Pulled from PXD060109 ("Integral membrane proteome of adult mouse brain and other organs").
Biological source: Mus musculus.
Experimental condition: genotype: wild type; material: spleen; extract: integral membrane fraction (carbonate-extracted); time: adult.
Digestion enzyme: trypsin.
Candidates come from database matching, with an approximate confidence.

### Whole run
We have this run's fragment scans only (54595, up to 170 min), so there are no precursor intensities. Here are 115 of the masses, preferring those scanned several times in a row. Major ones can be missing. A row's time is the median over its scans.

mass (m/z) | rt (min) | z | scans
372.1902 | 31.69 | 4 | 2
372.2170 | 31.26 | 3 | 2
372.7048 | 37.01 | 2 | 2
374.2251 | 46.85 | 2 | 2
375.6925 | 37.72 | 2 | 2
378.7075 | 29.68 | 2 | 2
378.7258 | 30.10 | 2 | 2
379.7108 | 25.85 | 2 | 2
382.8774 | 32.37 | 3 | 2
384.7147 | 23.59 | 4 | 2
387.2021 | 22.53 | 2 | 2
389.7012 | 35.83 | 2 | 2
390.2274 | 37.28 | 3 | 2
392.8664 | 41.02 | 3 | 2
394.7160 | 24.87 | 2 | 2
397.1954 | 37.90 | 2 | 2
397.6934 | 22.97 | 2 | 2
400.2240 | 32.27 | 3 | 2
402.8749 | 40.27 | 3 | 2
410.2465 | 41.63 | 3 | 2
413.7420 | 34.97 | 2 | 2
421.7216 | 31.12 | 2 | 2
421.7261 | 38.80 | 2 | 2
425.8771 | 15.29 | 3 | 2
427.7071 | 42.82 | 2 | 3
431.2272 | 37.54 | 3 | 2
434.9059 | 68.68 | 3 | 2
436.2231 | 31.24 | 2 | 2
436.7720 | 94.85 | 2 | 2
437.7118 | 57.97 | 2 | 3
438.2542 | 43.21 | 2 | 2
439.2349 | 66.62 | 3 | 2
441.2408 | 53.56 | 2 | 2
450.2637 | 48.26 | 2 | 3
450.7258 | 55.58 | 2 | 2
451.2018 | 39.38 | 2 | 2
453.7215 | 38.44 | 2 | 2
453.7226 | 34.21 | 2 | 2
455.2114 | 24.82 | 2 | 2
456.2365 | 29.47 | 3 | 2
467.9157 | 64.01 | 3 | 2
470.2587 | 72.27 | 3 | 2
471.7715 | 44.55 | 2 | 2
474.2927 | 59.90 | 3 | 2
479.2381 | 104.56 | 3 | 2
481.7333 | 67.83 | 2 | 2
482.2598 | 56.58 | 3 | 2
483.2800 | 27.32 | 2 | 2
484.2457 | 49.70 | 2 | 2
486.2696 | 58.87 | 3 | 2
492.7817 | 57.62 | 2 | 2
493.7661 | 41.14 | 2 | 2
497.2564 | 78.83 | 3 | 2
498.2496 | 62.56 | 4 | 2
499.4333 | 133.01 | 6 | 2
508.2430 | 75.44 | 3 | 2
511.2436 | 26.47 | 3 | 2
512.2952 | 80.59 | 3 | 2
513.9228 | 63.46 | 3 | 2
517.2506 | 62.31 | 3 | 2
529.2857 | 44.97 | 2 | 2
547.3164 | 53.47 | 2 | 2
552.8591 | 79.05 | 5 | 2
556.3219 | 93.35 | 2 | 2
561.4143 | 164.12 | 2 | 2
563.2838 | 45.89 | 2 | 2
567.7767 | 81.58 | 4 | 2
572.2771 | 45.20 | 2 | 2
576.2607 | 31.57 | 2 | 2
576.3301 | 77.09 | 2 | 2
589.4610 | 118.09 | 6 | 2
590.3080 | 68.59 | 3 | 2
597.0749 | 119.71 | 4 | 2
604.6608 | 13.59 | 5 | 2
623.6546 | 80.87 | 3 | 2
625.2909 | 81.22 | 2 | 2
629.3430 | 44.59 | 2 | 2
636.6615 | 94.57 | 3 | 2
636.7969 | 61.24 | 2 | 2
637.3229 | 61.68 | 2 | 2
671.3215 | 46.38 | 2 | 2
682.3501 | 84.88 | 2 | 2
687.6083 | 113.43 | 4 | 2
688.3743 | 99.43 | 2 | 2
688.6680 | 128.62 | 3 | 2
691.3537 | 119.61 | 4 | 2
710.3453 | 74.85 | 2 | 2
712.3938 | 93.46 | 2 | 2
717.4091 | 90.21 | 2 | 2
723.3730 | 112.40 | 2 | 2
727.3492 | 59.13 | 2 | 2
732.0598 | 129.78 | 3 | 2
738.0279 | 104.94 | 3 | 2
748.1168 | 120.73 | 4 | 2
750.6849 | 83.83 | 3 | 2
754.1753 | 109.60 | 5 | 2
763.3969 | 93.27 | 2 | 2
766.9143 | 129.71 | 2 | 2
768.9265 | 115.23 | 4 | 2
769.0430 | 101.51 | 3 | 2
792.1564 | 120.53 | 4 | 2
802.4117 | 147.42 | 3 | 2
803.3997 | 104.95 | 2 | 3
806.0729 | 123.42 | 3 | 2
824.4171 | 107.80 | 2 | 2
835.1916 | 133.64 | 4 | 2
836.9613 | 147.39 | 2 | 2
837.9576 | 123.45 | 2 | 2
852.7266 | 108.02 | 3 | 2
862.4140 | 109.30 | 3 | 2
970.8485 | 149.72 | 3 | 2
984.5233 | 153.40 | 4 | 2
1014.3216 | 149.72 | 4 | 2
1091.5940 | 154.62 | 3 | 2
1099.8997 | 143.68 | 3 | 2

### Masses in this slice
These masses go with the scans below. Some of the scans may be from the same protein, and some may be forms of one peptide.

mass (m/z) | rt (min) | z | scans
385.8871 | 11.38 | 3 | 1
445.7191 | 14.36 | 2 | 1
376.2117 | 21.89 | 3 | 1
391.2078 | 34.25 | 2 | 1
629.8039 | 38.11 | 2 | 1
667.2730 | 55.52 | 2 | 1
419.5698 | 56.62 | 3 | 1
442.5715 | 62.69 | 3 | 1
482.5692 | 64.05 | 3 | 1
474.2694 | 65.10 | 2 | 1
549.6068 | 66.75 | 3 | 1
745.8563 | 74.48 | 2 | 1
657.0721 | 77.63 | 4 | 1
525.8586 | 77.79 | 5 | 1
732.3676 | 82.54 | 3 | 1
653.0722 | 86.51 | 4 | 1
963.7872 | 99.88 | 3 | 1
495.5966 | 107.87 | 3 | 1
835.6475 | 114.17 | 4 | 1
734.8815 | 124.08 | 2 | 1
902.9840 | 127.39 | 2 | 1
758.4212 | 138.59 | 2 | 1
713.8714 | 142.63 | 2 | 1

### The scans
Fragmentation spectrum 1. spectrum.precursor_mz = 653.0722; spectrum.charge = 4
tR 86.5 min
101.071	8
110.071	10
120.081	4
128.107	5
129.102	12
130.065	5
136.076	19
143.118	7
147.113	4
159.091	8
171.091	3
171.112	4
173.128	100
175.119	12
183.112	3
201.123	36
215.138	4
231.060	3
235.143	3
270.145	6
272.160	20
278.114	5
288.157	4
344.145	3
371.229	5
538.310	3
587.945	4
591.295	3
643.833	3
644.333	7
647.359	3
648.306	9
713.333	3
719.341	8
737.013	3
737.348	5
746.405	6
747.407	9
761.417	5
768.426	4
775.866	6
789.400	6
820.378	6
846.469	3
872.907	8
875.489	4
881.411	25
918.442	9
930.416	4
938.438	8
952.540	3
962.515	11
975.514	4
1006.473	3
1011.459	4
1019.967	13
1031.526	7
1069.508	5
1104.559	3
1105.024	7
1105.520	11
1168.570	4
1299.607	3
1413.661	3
Proposed peptide: TVSIAVYNPNHNMHIESNYLHR - 0.99
Fragment annotation: Imm-H (110.07); Imm-Y (136.08); internal AV-CO (143.12); internal AV (171.11); a2 (173.13); y1 (175.12); b2-H2O (183.11); b2 (201.12); b3-H2O (270.15); internal SIA (272.16); internal YN (278.11); b3 (288.16); internal VSIA (371.23); y14+++ (587.95); y17+++ (713.33); y18+++ (737.01); y18+++ isotope (737.35); y12++ (775.87); y6 (789.40); y14-NH3++ (872.91); y14++ (881.41); y7 (918.44); y15++ (938.44); b18++ (1011.46); y16++ (1019.97); y8 (1031.53); y17++ (1069.51); y18++ (1105.02); y18++ isotope (1105.52); y9 (1168.57); y10 (1299.61); y11 (1413.66)

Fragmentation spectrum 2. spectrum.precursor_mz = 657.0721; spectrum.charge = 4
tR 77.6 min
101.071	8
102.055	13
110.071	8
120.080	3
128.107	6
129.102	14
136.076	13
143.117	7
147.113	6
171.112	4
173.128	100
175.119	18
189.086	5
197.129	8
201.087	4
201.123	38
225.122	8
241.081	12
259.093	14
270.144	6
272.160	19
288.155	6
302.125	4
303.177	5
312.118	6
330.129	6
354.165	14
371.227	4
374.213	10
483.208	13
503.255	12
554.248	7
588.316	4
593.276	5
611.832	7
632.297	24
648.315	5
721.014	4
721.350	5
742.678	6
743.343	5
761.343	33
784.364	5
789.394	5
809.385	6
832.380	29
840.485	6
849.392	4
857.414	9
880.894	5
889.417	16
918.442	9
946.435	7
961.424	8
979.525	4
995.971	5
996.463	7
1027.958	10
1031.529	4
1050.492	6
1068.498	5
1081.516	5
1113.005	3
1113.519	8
Relative to scan 1, the neutral mass is about 16.00 Da heavier. Recurring here: scan 1's b2, b3, y1, y6, y7 and y8. Moved by the same mass, divided by the ion's charge: scan 1's y14++ to 889.42, y14+++ to 593.28, y15++ to 946.44, y16++ to 1027.96, y18++ to 1113.01.
Proposed peptide: TVSIAVYNPNHNM(ox)HIESNYLHR - 0.99
Fragment annotation: Imm-E (102.06); Imm-H (110.07); Imm-Y (136.08); internal AV-CO (143.12); internal AV (171.11); a2 (173.13); y1 (175.12); b2 (201.12); b3-H2O (270.14); internal SIA (272.16); b3 (288.16); internal VSIA (371.23); y4 (588.32); y14+++ (593.28); y6 (789.39); y13-NH3++ (832.38); y14-CH4SO++ (857.41); y14-NH3++ (880.89); y14++ (889.42); y7 (918.44); y15++ (946.44); y16-CH4SO++ (995.97); y16++ (1027.96); y8 (1031.53); y17-H2O++ (1068.50); y18++ (1113.01)

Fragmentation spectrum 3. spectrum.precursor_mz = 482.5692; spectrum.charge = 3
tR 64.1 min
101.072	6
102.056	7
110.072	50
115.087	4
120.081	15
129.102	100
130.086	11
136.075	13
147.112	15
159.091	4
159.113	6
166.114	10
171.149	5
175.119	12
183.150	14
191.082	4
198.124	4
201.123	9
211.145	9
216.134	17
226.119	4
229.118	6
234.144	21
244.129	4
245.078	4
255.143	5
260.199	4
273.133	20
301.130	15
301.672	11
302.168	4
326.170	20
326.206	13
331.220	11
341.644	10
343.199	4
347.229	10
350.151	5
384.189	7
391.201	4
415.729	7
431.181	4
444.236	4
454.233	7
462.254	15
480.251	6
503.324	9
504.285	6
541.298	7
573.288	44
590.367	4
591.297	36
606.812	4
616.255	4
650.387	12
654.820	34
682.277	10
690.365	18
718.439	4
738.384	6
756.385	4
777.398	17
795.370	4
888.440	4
Proposed peptide: HYWEVEVGDRR - 0.99
Fragment annotation: Imm-E (102.06); Imm-H (110.07); Imm-Y (136.08); Imm-W (159.09); y2++ (166.11); y1 (175.12); a2 (273.13); b2 (301.13); y5++ (301.67); y2 (331.22); y7++ (415.73); y8++ (480.25); y9++ (573.29); b4 (616.26); y10++ (654.82)
Looks chimeric with: SKPLDQSVEDLSK [z=3] - y1 (147.11); b2 (216.13); y2 (234.14); y3 (347.23); y4 (462.25); b5 (541.30); y5 (591.30); y6 (690.37); b7 (756.39); y7 (777.40)

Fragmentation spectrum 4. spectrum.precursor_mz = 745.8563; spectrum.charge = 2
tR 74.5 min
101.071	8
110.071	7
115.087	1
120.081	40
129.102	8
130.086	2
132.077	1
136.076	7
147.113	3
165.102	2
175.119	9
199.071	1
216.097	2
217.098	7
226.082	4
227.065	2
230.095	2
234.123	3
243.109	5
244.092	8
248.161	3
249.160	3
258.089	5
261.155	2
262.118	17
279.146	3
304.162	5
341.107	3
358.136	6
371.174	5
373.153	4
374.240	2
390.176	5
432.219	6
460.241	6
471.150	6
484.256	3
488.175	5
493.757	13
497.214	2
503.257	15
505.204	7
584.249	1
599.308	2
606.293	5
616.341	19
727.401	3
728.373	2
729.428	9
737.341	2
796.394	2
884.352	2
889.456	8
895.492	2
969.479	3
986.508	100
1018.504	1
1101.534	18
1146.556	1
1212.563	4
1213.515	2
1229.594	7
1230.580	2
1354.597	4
Proposed peptide: FNQDPC(cam)ILAQER - 0.99
Fragment annotation: Imm-Q (101.07); Imm-F (120.08); y1 (175.12); internal QD-CO (216.10); internal PC(cam)-CO (230.10); a2 (234.12); internal NQ (243.11); internal QD (244.09); internal PC(cam) (258.09); b2 (262.12); y2 (304.16); internal NQD (358.14); internal PC(cam)I (371.17); b3-NH3 (373.15); b3 (390.18); y3 (432.22); internal PC(cam)IL (484.26); b4-NH3 (488.18); y8++ (493.76); y4 (503.26); b4 (505.20); b5-H2O (584.25); y5-NH3 (599.31); y10-H2O++ (606.29); y5 (616.34); y6 (729.43); parent-NH3++ (737.34); y7 (889.46); y8-NH3 (969.48); y8 (986.51); y9 (1101.53); y10-NH3 (1212.56); y10 (1229.59)

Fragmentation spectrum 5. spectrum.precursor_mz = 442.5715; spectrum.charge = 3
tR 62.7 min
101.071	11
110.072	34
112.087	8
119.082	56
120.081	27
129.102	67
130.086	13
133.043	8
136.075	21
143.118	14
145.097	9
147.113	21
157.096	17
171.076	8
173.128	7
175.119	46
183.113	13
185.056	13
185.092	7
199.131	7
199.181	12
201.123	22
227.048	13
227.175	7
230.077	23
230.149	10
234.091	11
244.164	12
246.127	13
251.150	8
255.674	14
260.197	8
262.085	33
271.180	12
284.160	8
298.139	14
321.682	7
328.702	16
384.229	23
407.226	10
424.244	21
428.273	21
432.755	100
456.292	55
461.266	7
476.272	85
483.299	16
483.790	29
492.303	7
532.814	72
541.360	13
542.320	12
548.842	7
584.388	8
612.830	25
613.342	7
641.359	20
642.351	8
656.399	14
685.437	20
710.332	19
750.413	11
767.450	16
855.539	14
Proposed peptide: TC(cam)LSPPEPLRR - 0.99
Fragment annotation: Imm-R-NH3 (112.09); Imm-C(cam) (133.04); y1 (175.12); a2 (234.09); b2 (262.09); y4++ (271.18); y6++ (384.23); y7-NH3++ (424.24); y7++ (432.76); y8++ (476.27); y9++ (532.81); y4 (541.36); y10++ (612.83); y6 (767.45)

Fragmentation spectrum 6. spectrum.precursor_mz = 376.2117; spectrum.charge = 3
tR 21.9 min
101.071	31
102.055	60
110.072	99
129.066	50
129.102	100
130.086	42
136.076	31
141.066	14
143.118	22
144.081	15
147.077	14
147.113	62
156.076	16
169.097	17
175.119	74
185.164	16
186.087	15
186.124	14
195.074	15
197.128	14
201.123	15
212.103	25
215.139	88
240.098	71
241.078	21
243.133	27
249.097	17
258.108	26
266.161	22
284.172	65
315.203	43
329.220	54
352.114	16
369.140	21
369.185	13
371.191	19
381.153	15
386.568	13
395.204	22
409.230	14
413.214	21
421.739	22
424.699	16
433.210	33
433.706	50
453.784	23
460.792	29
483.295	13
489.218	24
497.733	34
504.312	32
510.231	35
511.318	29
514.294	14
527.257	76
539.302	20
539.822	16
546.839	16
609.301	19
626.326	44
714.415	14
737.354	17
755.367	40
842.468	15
Proposed peptide: not identified

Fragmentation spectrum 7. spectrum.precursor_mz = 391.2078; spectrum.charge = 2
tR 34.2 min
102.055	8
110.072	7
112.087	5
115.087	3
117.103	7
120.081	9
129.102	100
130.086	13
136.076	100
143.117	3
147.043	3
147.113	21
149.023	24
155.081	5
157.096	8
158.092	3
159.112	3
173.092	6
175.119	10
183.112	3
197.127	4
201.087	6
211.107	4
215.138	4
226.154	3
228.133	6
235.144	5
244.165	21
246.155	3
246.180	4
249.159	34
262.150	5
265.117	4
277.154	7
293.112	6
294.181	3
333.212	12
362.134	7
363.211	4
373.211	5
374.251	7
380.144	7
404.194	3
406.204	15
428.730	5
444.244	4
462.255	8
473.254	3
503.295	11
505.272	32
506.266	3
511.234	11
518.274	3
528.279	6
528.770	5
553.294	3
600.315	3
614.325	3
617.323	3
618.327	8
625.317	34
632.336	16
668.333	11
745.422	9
Proposed peptide: GVYESVK - 0.98
Fragment annotation: Imm-E (102.06); a2 (129.10); y1-NH3 (130.09); Imm-Y (136.08); y1 (147.11); b2 (157.10); y2 (246.18); internal YE-CO (265.12); internal YE (293.11); y3 (333.21); internal YES-H2O (362.13); internal YES (380.14); y4-H2O (444.24); y4 (462.26); y5 (625.32)
Looks chimeric with: VQAELEEARK [z=3] - b2 (228.13); y3 (374.25); y4 (503.30); y5 (632.34); y6 (745.42)

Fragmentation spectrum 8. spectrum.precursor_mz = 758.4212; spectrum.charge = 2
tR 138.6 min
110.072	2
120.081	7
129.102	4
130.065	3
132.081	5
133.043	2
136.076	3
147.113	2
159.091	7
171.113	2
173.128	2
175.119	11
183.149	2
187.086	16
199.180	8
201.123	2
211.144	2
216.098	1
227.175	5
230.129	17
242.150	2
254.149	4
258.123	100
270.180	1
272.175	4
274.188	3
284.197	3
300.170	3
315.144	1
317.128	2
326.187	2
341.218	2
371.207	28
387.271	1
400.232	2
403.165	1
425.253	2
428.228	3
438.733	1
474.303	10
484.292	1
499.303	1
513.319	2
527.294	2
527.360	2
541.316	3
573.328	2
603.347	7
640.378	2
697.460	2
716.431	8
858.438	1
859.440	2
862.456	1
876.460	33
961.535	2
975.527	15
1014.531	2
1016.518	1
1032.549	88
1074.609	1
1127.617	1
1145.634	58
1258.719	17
Proposed peptide: AWILGVC(cam)LESLVR - 0.99
Fragment annotation: Imm-C(cam) (133.04); Imm-W (159.09); internal LG (171.11); internal SL-CO (173.13); y1 (175.12); internal IL-CO (199.18); internal SL (201.12); internal IL (227.18); a2 (230.13); b2 (258.12); internal LGV (270.18); internal WI-CO (272.18); y2 (274.19); internal ILG (284.20); internal WI (300.17); internal GVC(cam) (317.13); b3 (371.21); y3 (387.27); internal C(cam)LE (403.17); y7++ (438.73); y4 (474.30); b4 (484.29); a5 (513.32); b5 (541.32); y5 (603.35); b6 (640.38); y6 (716.43); y7-NH3 (859.44); y7 (876.46); y8 (975.53); y9-H2O (1014.53); y9 (1032.55); y10-H2O (1127.62); y10 (1145.63); y11 (1258.72)

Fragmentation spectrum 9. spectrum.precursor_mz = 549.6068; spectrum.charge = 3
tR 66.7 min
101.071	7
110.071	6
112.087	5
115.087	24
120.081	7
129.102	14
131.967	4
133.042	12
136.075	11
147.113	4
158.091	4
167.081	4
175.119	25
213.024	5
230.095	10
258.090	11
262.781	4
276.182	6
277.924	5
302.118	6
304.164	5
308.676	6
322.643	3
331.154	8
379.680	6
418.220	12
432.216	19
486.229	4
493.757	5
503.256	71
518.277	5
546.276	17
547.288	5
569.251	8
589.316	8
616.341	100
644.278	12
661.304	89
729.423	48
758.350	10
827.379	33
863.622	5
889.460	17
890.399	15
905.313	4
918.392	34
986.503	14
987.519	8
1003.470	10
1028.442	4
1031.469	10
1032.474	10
Against scan 4, the neutral mass is about 156.10 Da heavier. Recurring here: that scan's y2, y3, y4, y5, y6, y7, y8 and y8++. Moved by the same mass: that scan's b2 to 418.22 (b3 here), b3 to 546.28 (b4 here), b4 to 661.30 (b5 here).
Proposed peptide: RFNQDPC(cam)ILAQER - 0.99
Fragment annotation: Imm-Q (101.07); Imm-R-NH3 (112.09); Imm-F (120.08); Imm-C(cam) (133.04); y1-NH3 (158.09); y1 (175.12); internal PC(cam)-CO (230.10); internal PC(cam) (258.09); a2 (276.18); y2 (304.16); y5++ (308.68); b5-NH3++ (322.64); b5++ (331.15); b6++ (379.68); b3 (418.22); y3 (432.22); y4-NH3 (486.23); y8++ (493.76); y4 (503.26); b4 (546.28); y5 (616.34); b5-NH3 (644.28); b5 (661.30); y6 (729.42); b6 (758.35); y7 (889.46); b7 (918.39); y8 (986.50); a8 (1003.47); b8 (1031.47); b8 isotope (1032.47)

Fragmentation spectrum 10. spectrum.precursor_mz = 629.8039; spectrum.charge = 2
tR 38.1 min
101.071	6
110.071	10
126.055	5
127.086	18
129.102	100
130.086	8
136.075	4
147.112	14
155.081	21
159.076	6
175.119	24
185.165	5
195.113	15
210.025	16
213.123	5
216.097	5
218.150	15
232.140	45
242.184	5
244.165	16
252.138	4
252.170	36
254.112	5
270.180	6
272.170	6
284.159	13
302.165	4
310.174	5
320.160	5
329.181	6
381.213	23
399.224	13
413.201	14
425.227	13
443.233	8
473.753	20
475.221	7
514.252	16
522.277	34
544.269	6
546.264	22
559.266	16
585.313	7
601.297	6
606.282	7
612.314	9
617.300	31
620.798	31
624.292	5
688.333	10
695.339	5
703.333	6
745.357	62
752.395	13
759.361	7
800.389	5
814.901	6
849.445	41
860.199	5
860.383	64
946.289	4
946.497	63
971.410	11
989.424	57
Proposed peptide: (fo)-IKEDGAAAQDGR - 0.90
Fragment annotation: Imm-Q (101.07); y1 (175.12); y2 (232.14); a2 (242.18); b2-H2O (252.17); b2 (270.18); b3-H2O (381.21); b3 (399.22); y4 (475.22); b4 (514.25); y5 (546.26); y11++ (559.27); y6 (617.30); parent-H2O++ (620.80); b6-H2O (624.29); y7 (688.33); b7-H2O (695.34); y8 (745.36); y9 (860.38); y10-H2O (971.41); y10 (989.42)

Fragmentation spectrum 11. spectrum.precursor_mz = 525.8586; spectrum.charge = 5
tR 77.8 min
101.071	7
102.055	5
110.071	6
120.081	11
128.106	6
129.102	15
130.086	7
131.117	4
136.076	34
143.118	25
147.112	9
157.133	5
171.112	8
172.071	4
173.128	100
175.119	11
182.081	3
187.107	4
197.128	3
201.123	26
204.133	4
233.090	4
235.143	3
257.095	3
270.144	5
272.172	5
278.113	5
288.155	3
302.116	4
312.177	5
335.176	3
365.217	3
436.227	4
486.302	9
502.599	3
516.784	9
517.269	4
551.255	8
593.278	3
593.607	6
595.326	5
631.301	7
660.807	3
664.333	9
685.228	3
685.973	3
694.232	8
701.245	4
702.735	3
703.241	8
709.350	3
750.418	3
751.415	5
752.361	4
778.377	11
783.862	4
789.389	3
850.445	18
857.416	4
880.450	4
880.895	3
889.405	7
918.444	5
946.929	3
The same neutral mass as scan 2, at another charge and at about the same time. The peaks in common include scan 2's b2, b3, y1, y6, y7, y14++ and y14+++.
Proposed peptide: TVSIAVYNPNHNM(ox)HIESNYLHR - 0.90
Fragment annotation: Imm-E (102.06); Imm-H (110.07); Imm-Y (136.08); internal AV-CO (143.12); internal AV (171.11); a2 (173.13); y1 (175.12); internal VS (187.11); b2 (201.12); b3-H2O (270.14); internal YN (278.11); b3 (288.16); y2 (312.18); y14+++ (593.28); y14+++ isotope (593.61); y12++ (783.86); y6 (789.39); y14-CH4SO++ (857.42); y14-NH3++ (880.90); y14++ (889.41); y7 (918.44)

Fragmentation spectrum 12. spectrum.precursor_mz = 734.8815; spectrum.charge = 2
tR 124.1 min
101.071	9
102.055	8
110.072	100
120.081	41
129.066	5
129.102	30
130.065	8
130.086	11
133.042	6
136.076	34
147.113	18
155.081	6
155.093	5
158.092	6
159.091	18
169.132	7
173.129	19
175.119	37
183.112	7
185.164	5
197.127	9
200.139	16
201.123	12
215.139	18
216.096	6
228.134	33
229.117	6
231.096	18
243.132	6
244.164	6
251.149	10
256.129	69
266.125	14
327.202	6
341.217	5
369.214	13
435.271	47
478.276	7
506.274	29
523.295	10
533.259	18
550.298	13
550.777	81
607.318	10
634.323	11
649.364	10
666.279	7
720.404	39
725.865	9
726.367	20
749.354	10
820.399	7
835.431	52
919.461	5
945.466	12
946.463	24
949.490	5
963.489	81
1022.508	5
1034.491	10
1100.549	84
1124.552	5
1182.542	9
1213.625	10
Proposed peptide: (fo)-NLLHQDAVDLFR - 0.85
Fragment annotation: Imm-Q (101.07); Imm-H (110.07); Imm-F (120.08); y1-NH3 (158.09); y1 (175.12); internal DL-CO (201.12); a2 (228.13); internal DL (229.12); internal LH (251.15); b2 (256.13); internal HQ (266.13); a3 (341.22); b3 (369.21); y3 (435.27); a4 (478.28); b4 (506.27); y4 (550.30); y9++ (550.78); y10++ (607.32); b5 (634.32); y5 (649.36); y6 (720.40); parent-NH3++ (726.37); b6 (749.35); b7 (820.40); y7 (835.43); b8 (919.46); y8-NH3 (946.46); y8 (963.49); b9 (1034.49); y9 (1100.55); y10 (1213.63)

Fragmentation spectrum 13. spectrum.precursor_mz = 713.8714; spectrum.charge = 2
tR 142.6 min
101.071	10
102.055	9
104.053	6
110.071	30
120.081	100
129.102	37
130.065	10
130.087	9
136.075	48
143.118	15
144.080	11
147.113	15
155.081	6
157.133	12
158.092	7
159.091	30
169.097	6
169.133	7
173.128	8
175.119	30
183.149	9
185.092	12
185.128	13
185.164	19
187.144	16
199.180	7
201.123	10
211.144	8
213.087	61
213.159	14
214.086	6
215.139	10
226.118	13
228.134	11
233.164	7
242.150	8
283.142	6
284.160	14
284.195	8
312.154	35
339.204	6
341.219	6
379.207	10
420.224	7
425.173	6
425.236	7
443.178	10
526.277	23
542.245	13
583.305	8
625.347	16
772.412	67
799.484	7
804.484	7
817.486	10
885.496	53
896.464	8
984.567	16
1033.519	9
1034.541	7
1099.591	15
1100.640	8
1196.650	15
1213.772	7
Proposed peptide: (fo)-TTPDVIFVFGFR - 0.80; alternatively TT(fo)PDVIFVFGFR - 0.05
The peaks do not settle the modification site.
Fragment annotation (top candidate): a1 (102.06); Imm-F (120.08); y1-NH3 (158.09); y1 (175.12); internal VI-CO (185.16); b2-H2O (213.09); internal VI (213.16); internal PDV (312.15); y3 (379.21); b4-H2O (425.17); internal PDVI (425.24); b4 (443.18); y4 (526.28); b5 (542.25); y5 (625.35); y6 (772.41); y7 (885.50); y8 (984.57); y9 (1099.59); y10 (1196.65)

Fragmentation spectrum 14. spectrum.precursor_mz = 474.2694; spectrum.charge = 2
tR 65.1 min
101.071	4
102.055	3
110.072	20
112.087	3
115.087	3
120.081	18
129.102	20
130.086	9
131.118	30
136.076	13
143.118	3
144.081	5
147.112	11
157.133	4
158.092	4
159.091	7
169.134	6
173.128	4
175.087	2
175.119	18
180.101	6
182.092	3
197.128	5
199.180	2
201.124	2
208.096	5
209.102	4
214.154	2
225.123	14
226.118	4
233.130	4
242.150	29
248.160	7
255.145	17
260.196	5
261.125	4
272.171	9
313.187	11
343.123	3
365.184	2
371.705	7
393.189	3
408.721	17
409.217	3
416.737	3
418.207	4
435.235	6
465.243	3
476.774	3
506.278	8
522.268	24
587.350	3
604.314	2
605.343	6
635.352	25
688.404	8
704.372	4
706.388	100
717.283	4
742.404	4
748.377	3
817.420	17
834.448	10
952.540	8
Proposed peptide: LQALSYPR - 0.99
Fragment annotation: Imm-Q (101.07); Imm-R-NH3 (112.09); Imm-Y (136.08); y1-NH3 (158.09); internal LS-CO (173.13); y1 (175.12); internal LS (201.12); a2 (214.15); b2-NH3 (225.12); internal YP-CO (233.13); b2 (242.15); y2-NH3 (255.15); internal YP (261.13); y2 (272.17); b3 (313.19); y7-H2O++ (408.72); y7-NH3++ (409.22); y3-NH3 (418.21); y3 (435.24); y4 (522.27); y5 (635.35); y6 (706.39); y7-NH3 (817.42); y7 (834.45)

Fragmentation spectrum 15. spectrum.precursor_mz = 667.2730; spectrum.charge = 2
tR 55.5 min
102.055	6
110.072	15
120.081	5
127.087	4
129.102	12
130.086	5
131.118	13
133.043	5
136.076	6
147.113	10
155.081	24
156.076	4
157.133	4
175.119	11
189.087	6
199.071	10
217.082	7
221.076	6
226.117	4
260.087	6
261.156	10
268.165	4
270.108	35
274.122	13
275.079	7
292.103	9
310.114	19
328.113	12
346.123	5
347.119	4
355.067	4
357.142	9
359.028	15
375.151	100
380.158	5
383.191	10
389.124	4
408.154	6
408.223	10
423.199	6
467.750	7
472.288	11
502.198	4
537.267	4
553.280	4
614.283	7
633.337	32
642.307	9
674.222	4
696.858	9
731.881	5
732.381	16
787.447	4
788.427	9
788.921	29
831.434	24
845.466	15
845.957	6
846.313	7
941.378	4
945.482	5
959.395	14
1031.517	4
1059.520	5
Proposed peptide: DTESSGDPGLPGDS - 0.90
Fragment annotation: Imm-E (102.06); a2 (189.09); b2-H2O (199.07); b2 (217.08); y2 (221.08); y3-H2O (260.09); internal PGL (268.17); internal GDP (270.11); b3-H2O (328.11); b3 (346.12); internal SSGD (347.12); y4-H2O (357.14); y4 (375.15); internal DPGL (383.19); internal PGLPGD (537.27); y7 (642.31); b7-H2O (674.22); b9 (846.31); b10-H2O (941.38); b10 (959.40)

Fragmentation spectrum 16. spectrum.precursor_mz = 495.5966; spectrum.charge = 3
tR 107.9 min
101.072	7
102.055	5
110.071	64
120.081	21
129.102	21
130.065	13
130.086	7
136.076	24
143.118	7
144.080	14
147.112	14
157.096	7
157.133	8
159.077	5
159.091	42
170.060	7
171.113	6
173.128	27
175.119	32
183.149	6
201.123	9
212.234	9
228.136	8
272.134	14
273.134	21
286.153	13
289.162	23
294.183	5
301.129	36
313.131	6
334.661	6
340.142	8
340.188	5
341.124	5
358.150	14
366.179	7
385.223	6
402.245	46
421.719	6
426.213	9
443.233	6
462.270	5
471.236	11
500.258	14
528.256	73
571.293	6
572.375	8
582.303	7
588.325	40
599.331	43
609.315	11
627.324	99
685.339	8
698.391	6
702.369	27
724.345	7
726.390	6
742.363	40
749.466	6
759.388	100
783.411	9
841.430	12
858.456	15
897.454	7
Proposed peptide: HYGLGVVGNWLNR - 0.99
Fragment annotation: Imm-H (110.07); internal GV-CO (129.10); Imm-Y (136.08); internal GL-CO (143.12); internal GV (157.10); Imm-W (159.09); internal GL (171.11); y1 (175.12); internal LN (228.14); y2-NH3 (272.13); a2 (273.13); y4-NH3++ (286.15); y2 (289.16); b2 (301.13); b3-H2O (340.14); b3 (358.15); y3 (402.25); b4 (471.24); a5 (500.26); b5 (528.26); y4-NH3 (571.29); y4 (588.33); a6 (599.33); b6-H2O (609.32); b6 (627.32); y5-NH3 (685.34); y5 (702.37); b7 (726.39); y6-NH3 (742.36); y6 (759.39); b8 (783.41); y7-NH3 (841.43); y7 (858.46); b9 (897.45)

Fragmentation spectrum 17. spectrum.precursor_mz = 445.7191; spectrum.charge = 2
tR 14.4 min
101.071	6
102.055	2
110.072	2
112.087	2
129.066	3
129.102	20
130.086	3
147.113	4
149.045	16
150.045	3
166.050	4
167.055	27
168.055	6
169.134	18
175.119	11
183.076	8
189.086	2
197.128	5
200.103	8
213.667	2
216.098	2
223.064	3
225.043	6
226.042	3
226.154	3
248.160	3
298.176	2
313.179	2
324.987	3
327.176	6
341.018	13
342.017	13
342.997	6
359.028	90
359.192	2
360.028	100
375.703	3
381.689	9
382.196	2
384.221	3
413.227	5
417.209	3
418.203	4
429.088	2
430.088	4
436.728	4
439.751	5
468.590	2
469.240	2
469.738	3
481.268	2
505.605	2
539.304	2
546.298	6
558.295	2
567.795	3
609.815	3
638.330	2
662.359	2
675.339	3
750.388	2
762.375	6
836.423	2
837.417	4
Proposed peptide: QSEKDGAR - 0.90
Fragment annotation: a1 (101.07); Imm-E (102.06); Imm-R-NH3 (112.09); y1 (175.12); b2 (216.10); y7++ (381.69); y4 (418.20); y5 (546.30); y6 (675.34); y7 (762.38)

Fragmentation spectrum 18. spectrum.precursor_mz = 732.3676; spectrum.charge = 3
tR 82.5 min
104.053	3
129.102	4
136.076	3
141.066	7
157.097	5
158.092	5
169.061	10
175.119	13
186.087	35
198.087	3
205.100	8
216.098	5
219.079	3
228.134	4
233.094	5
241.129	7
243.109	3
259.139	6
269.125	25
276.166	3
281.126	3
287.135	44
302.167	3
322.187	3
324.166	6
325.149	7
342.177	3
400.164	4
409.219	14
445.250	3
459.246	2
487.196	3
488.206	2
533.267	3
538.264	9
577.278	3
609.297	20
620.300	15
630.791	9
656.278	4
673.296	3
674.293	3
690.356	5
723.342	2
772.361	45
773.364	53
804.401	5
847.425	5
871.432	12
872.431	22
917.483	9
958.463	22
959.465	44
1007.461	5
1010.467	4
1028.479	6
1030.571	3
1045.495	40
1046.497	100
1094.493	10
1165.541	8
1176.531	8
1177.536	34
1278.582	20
Proposed peptide: VQPHQVDILASC(cam)NLSQETR - 0.90
Fragment annotation: y1-NH3 (158.09); y1 (175.12); b2 (228.13); y2-NH3 (259.14); y2 (276.17); b8++ (459.25); y4 (533.27); y5 (620.30); b13-NH3++ (723.34); b7 (804.40); y7 (847.43); b8 (917.48); y8 (1007.46); b9 (1030.57); y9 (1094.49)
Looks chimeric with: ANTMSSVYAESFR [z=2] - b2 (186.09); b3 (287.14); y2 (322.19); y3 (409.22); y4 (538.26); y5 (609.30); y6 (772.36); y7 (871.43); y8 (958.46); y9 (1045.50); y10 (1176.53)

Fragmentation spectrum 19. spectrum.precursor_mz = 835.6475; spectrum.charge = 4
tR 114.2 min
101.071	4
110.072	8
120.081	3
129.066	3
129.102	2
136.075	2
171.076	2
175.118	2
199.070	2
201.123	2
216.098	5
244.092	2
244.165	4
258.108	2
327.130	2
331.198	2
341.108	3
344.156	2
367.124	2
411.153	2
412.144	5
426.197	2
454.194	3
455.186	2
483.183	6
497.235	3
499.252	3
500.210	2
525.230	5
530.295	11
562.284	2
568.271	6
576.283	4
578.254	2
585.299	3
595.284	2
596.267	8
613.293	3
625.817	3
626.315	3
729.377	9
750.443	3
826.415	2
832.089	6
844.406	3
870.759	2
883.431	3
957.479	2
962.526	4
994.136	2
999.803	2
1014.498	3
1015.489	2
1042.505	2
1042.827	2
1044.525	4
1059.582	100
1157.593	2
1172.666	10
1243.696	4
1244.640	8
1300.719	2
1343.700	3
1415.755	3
Proposed peptide: TNQEEEDPGARDEAGLFHVSLSLDPETASPK - 0.90
Fragment annotation: Imm-Q (101.07); Imm-H (110.07); Imm-F (120.08); y1-H2O (129.10); b2-NH3 (199.07); b2 (216.10); y2 (244.17); internal EAG (258.11); b3-NH3 (327.13); y3 (331.20); b3 (344.16); b4-H2O (455.19); y7 (729.38); y24+++ (832.09); y8 (844.41); y9 (957.48); y10 (1044.53); y11 (1157.59); y12 (1244.64); y13 (1343.70)

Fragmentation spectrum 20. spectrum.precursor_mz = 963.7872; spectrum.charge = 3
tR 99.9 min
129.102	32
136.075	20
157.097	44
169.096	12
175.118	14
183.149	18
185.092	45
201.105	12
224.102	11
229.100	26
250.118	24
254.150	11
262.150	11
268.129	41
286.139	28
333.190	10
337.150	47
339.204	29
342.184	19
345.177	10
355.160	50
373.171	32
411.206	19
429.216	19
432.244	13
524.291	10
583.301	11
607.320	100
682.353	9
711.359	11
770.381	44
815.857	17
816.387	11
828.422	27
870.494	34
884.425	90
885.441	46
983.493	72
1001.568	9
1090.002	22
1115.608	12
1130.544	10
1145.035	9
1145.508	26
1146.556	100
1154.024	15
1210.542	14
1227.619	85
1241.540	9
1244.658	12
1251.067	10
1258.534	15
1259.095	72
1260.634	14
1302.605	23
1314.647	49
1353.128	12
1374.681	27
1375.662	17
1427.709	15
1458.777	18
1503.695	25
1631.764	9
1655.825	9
Proposed peptide: SPTSPIQSTDDEKEDIYVNYPTFSR - 0.99
Fragment annotation: Imm-Y (136.08); a2 (157.10); y1 (175.12); b2 (185.09); y2 (262.15); b3-H2O (268.13); b3 (286.14); internal PIQ (339.20); a4 (345.18); b4-H2O (355.16); b4 (373.17); b6 (583.30); y5 (607.32); b7 (711.36); y6 (770.38); b15++ (815.86); y7 (884.43); y8 (983.49); y18++ (1090.00); y19-NH3++ (1145.51); y9 (1146.56); y19++ (1154.02); b12 (1258.53); y21++ (1259.10); y22++ (1302.61); y23++ (1353.13); y11 (1374.68); y12 (1503.70)

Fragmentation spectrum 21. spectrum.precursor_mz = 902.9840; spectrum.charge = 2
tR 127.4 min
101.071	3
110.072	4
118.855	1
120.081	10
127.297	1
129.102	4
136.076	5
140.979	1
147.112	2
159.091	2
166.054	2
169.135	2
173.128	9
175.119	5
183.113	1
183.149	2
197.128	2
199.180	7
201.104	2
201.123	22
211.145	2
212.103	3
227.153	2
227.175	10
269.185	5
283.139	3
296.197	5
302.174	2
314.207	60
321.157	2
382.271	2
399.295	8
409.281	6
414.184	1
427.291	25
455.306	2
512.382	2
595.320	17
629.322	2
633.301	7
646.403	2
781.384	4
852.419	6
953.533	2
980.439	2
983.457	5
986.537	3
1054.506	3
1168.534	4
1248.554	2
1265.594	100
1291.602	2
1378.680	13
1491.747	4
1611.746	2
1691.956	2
Proposed peptide: SILIIPNAMAADSGLYR - 0.99
Fragment annotation: Imm-Y (136.08); a2 (173.13); y1 (175.12); b2-H2O (183.11); internal IP-CO (183.15); internal IL-CO (199.18); b2 (201.12); internal IP (211.15); internal PN (212.10); internal IL (227.18); internal PNA (283.14); b3-H2O (296.20); b3 (314.21); y2-NH3 (321.16); a4 (399.30); b4-H2O (409.28); b4 (427.29); y5 (595.32); y12++ (633.30); y7 (781.38); y8 (852.42); y9 (983.46); y10 (1054.51); y11 (1168.53); y12-NH3 (1248.55); y12 (1265.59); y13 (1378.68); y14 (1491.75)

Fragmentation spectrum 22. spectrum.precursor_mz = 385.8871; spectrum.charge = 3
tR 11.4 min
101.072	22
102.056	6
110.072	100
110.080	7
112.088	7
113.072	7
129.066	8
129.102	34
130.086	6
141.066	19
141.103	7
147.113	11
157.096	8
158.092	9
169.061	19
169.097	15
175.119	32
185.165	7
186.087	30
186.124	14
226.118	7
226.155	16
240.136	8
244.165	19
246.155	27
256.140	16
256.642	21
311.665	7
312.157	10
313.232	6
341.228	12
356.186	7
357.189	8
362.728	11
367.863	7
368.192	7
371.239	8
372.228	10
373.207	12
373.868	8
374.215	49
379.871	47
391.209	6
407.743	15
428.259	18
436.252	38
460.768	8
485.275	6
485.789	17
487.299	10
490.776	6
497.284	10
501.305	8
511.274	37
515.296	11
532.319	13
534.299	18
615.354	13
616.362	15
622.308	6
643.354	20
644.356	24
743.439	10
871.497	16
Proposed peptide: ANVGAGK(cam)KPKE - 0.70
Fragment annotation: Imm-E (102.06); a2 (158.09); b2-NH3 (169.06); b2 (186.09); y3-NH3 (356.19); internal GK(cam)K (371.24); y6++ (372.23); y3 (373.21); y7++ (407.74); y8++ (436.25); y9++ (485.79); y4 (501.31); y10-NH3++ (534.30); y6 (743.44); y8 (871.50)

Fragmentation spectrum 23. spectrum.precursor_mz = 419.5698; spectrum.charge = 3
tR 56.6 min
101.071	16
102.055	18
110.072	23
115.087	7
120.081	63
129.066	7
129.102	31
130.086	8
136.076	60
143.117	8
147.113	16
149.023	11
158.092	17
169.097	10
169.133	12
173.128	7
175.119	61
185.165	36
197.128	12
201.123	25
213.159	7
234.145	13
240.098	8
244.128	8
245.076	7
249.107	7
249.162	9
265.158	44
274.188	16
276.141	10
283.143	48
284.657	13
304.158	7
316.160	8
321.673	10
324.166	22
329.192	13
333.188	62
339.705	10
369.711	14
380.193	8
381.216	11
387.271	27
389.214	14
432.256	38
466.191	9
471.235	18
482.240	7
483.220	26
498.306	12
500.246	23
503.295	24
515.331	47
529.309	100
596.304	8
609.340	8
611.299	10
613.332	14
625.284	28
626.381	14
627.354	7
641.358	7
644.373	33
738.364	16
Proposed peptide: KDQQIEQLVR - 0.99
Fragment annotation: Imm-Q (101.07); Imm-E (102.06); y1-NH3 (158.09); y1 (175.12); b2 (244.13); y2 (274.19); y3 (387.27); b4-H2O (482.24); b4-NH3 (483.22); y4-NH3 (498.31); b4 (500.25); y4 (515.33); b5-NH3 (596.30); b5 (613.33); y5 (644.37)

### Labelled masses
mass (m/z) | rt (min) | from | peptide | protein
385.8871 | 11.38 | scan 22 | ANVGAGK(cam)KPKE (uncertain) | Rps24, if the peptide is right
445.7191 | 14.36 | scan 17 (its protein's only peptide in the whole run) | QSEKDGAR | Cmtm2a (rests on one peptide)
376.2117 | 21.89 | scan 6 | unknown | -
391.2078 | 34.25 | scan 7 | GVYESVK | Rhbdf2
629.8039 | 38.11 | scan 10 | (fo)-IKEDGAAAQDGR | Synj2bp
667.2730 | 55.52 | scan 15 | DTESSGDPGLPGDS | Btnl10
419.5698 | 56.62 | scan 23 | KDQQIEQLVR | Rhbdf2
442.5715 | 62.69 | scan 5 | TC(cam)LSPPEPLRR | Btnl10
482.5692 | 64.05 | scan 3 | HYWEVEVGDRR | Btnl10
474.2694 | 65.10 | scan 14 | LQALSYPR | Btnl10
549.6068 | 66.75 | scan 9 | RFNQDPC(cam)ILAQER | Btnl10
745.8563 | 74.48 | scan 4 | FNQDPC(cam)ILAQER | Btnl10
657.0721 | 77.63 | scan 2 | TVSIAVYNPNHNM(ox)HIESNYLHR | Cd226
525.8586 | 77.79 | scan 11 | TVSIAVYNPNHNM(ox)HIESNYLHR | Cd226
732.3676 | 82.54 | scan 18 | VQPHQVDILASC(cam)NLSQETR | Cd226
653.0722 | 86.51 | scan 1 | TVSIAVYNPNHNMHIESNYLHR | Cd226
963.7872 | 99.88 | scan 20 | SPTSPIQSTDDEKEDIYVNYPTFSR | Cd226
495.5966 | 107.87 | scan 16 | HYGLGVVGNWLNR | Rhbdf2
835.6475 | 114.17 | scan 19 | TNQEEEDPGARDEAGLFHVSLSLDPETASPK | Btnl10
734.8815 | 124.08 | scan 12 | (fo)-NLLHQDAVDLFR | Synj2bp
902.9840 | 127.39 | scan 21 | SILIIPNAMAADSGLYR | Cd226
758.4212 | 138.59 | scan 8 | AWILGVC(cam)LESLVR | Btnl10
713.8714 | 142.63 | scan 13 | (fo)-TTPDVIFVFGFR (site uncertain) | Rps24

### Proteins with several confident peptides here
- Scans 1, 2, 11, 18, 20 and 21: 4 peptides of CD226 antigen (Cd226, Q8K4F0). These scans cover residues 58-79, 169-187, 207-223 and 303-327 of its 333 residues.
- Scans 3, 4, 5, 8, 9, 14, 15 and 19: 8 peptides of Isoform 2 of Butyrophilin-like protein 10 (Btnl10, Q9JK39-2). These scans cover residues 283-313, 338-350, 356-379, 401-419 and 479-492 of its 492 residues.
- Scans 7, 16 and 23: 3 peptides of Inactive rhomboid protein 2 (Rhbdf2, Q80WQ6). These scans cover residues 340-352, 416-422 and 451-460 of its 827 residues.
- Scans 10 and 12: 2 peptides of Synaptojanin-2-binding protein (Synj2bp, Q9D6K5). These scans cover residues 47-58 and 75-86 of its 145 residues.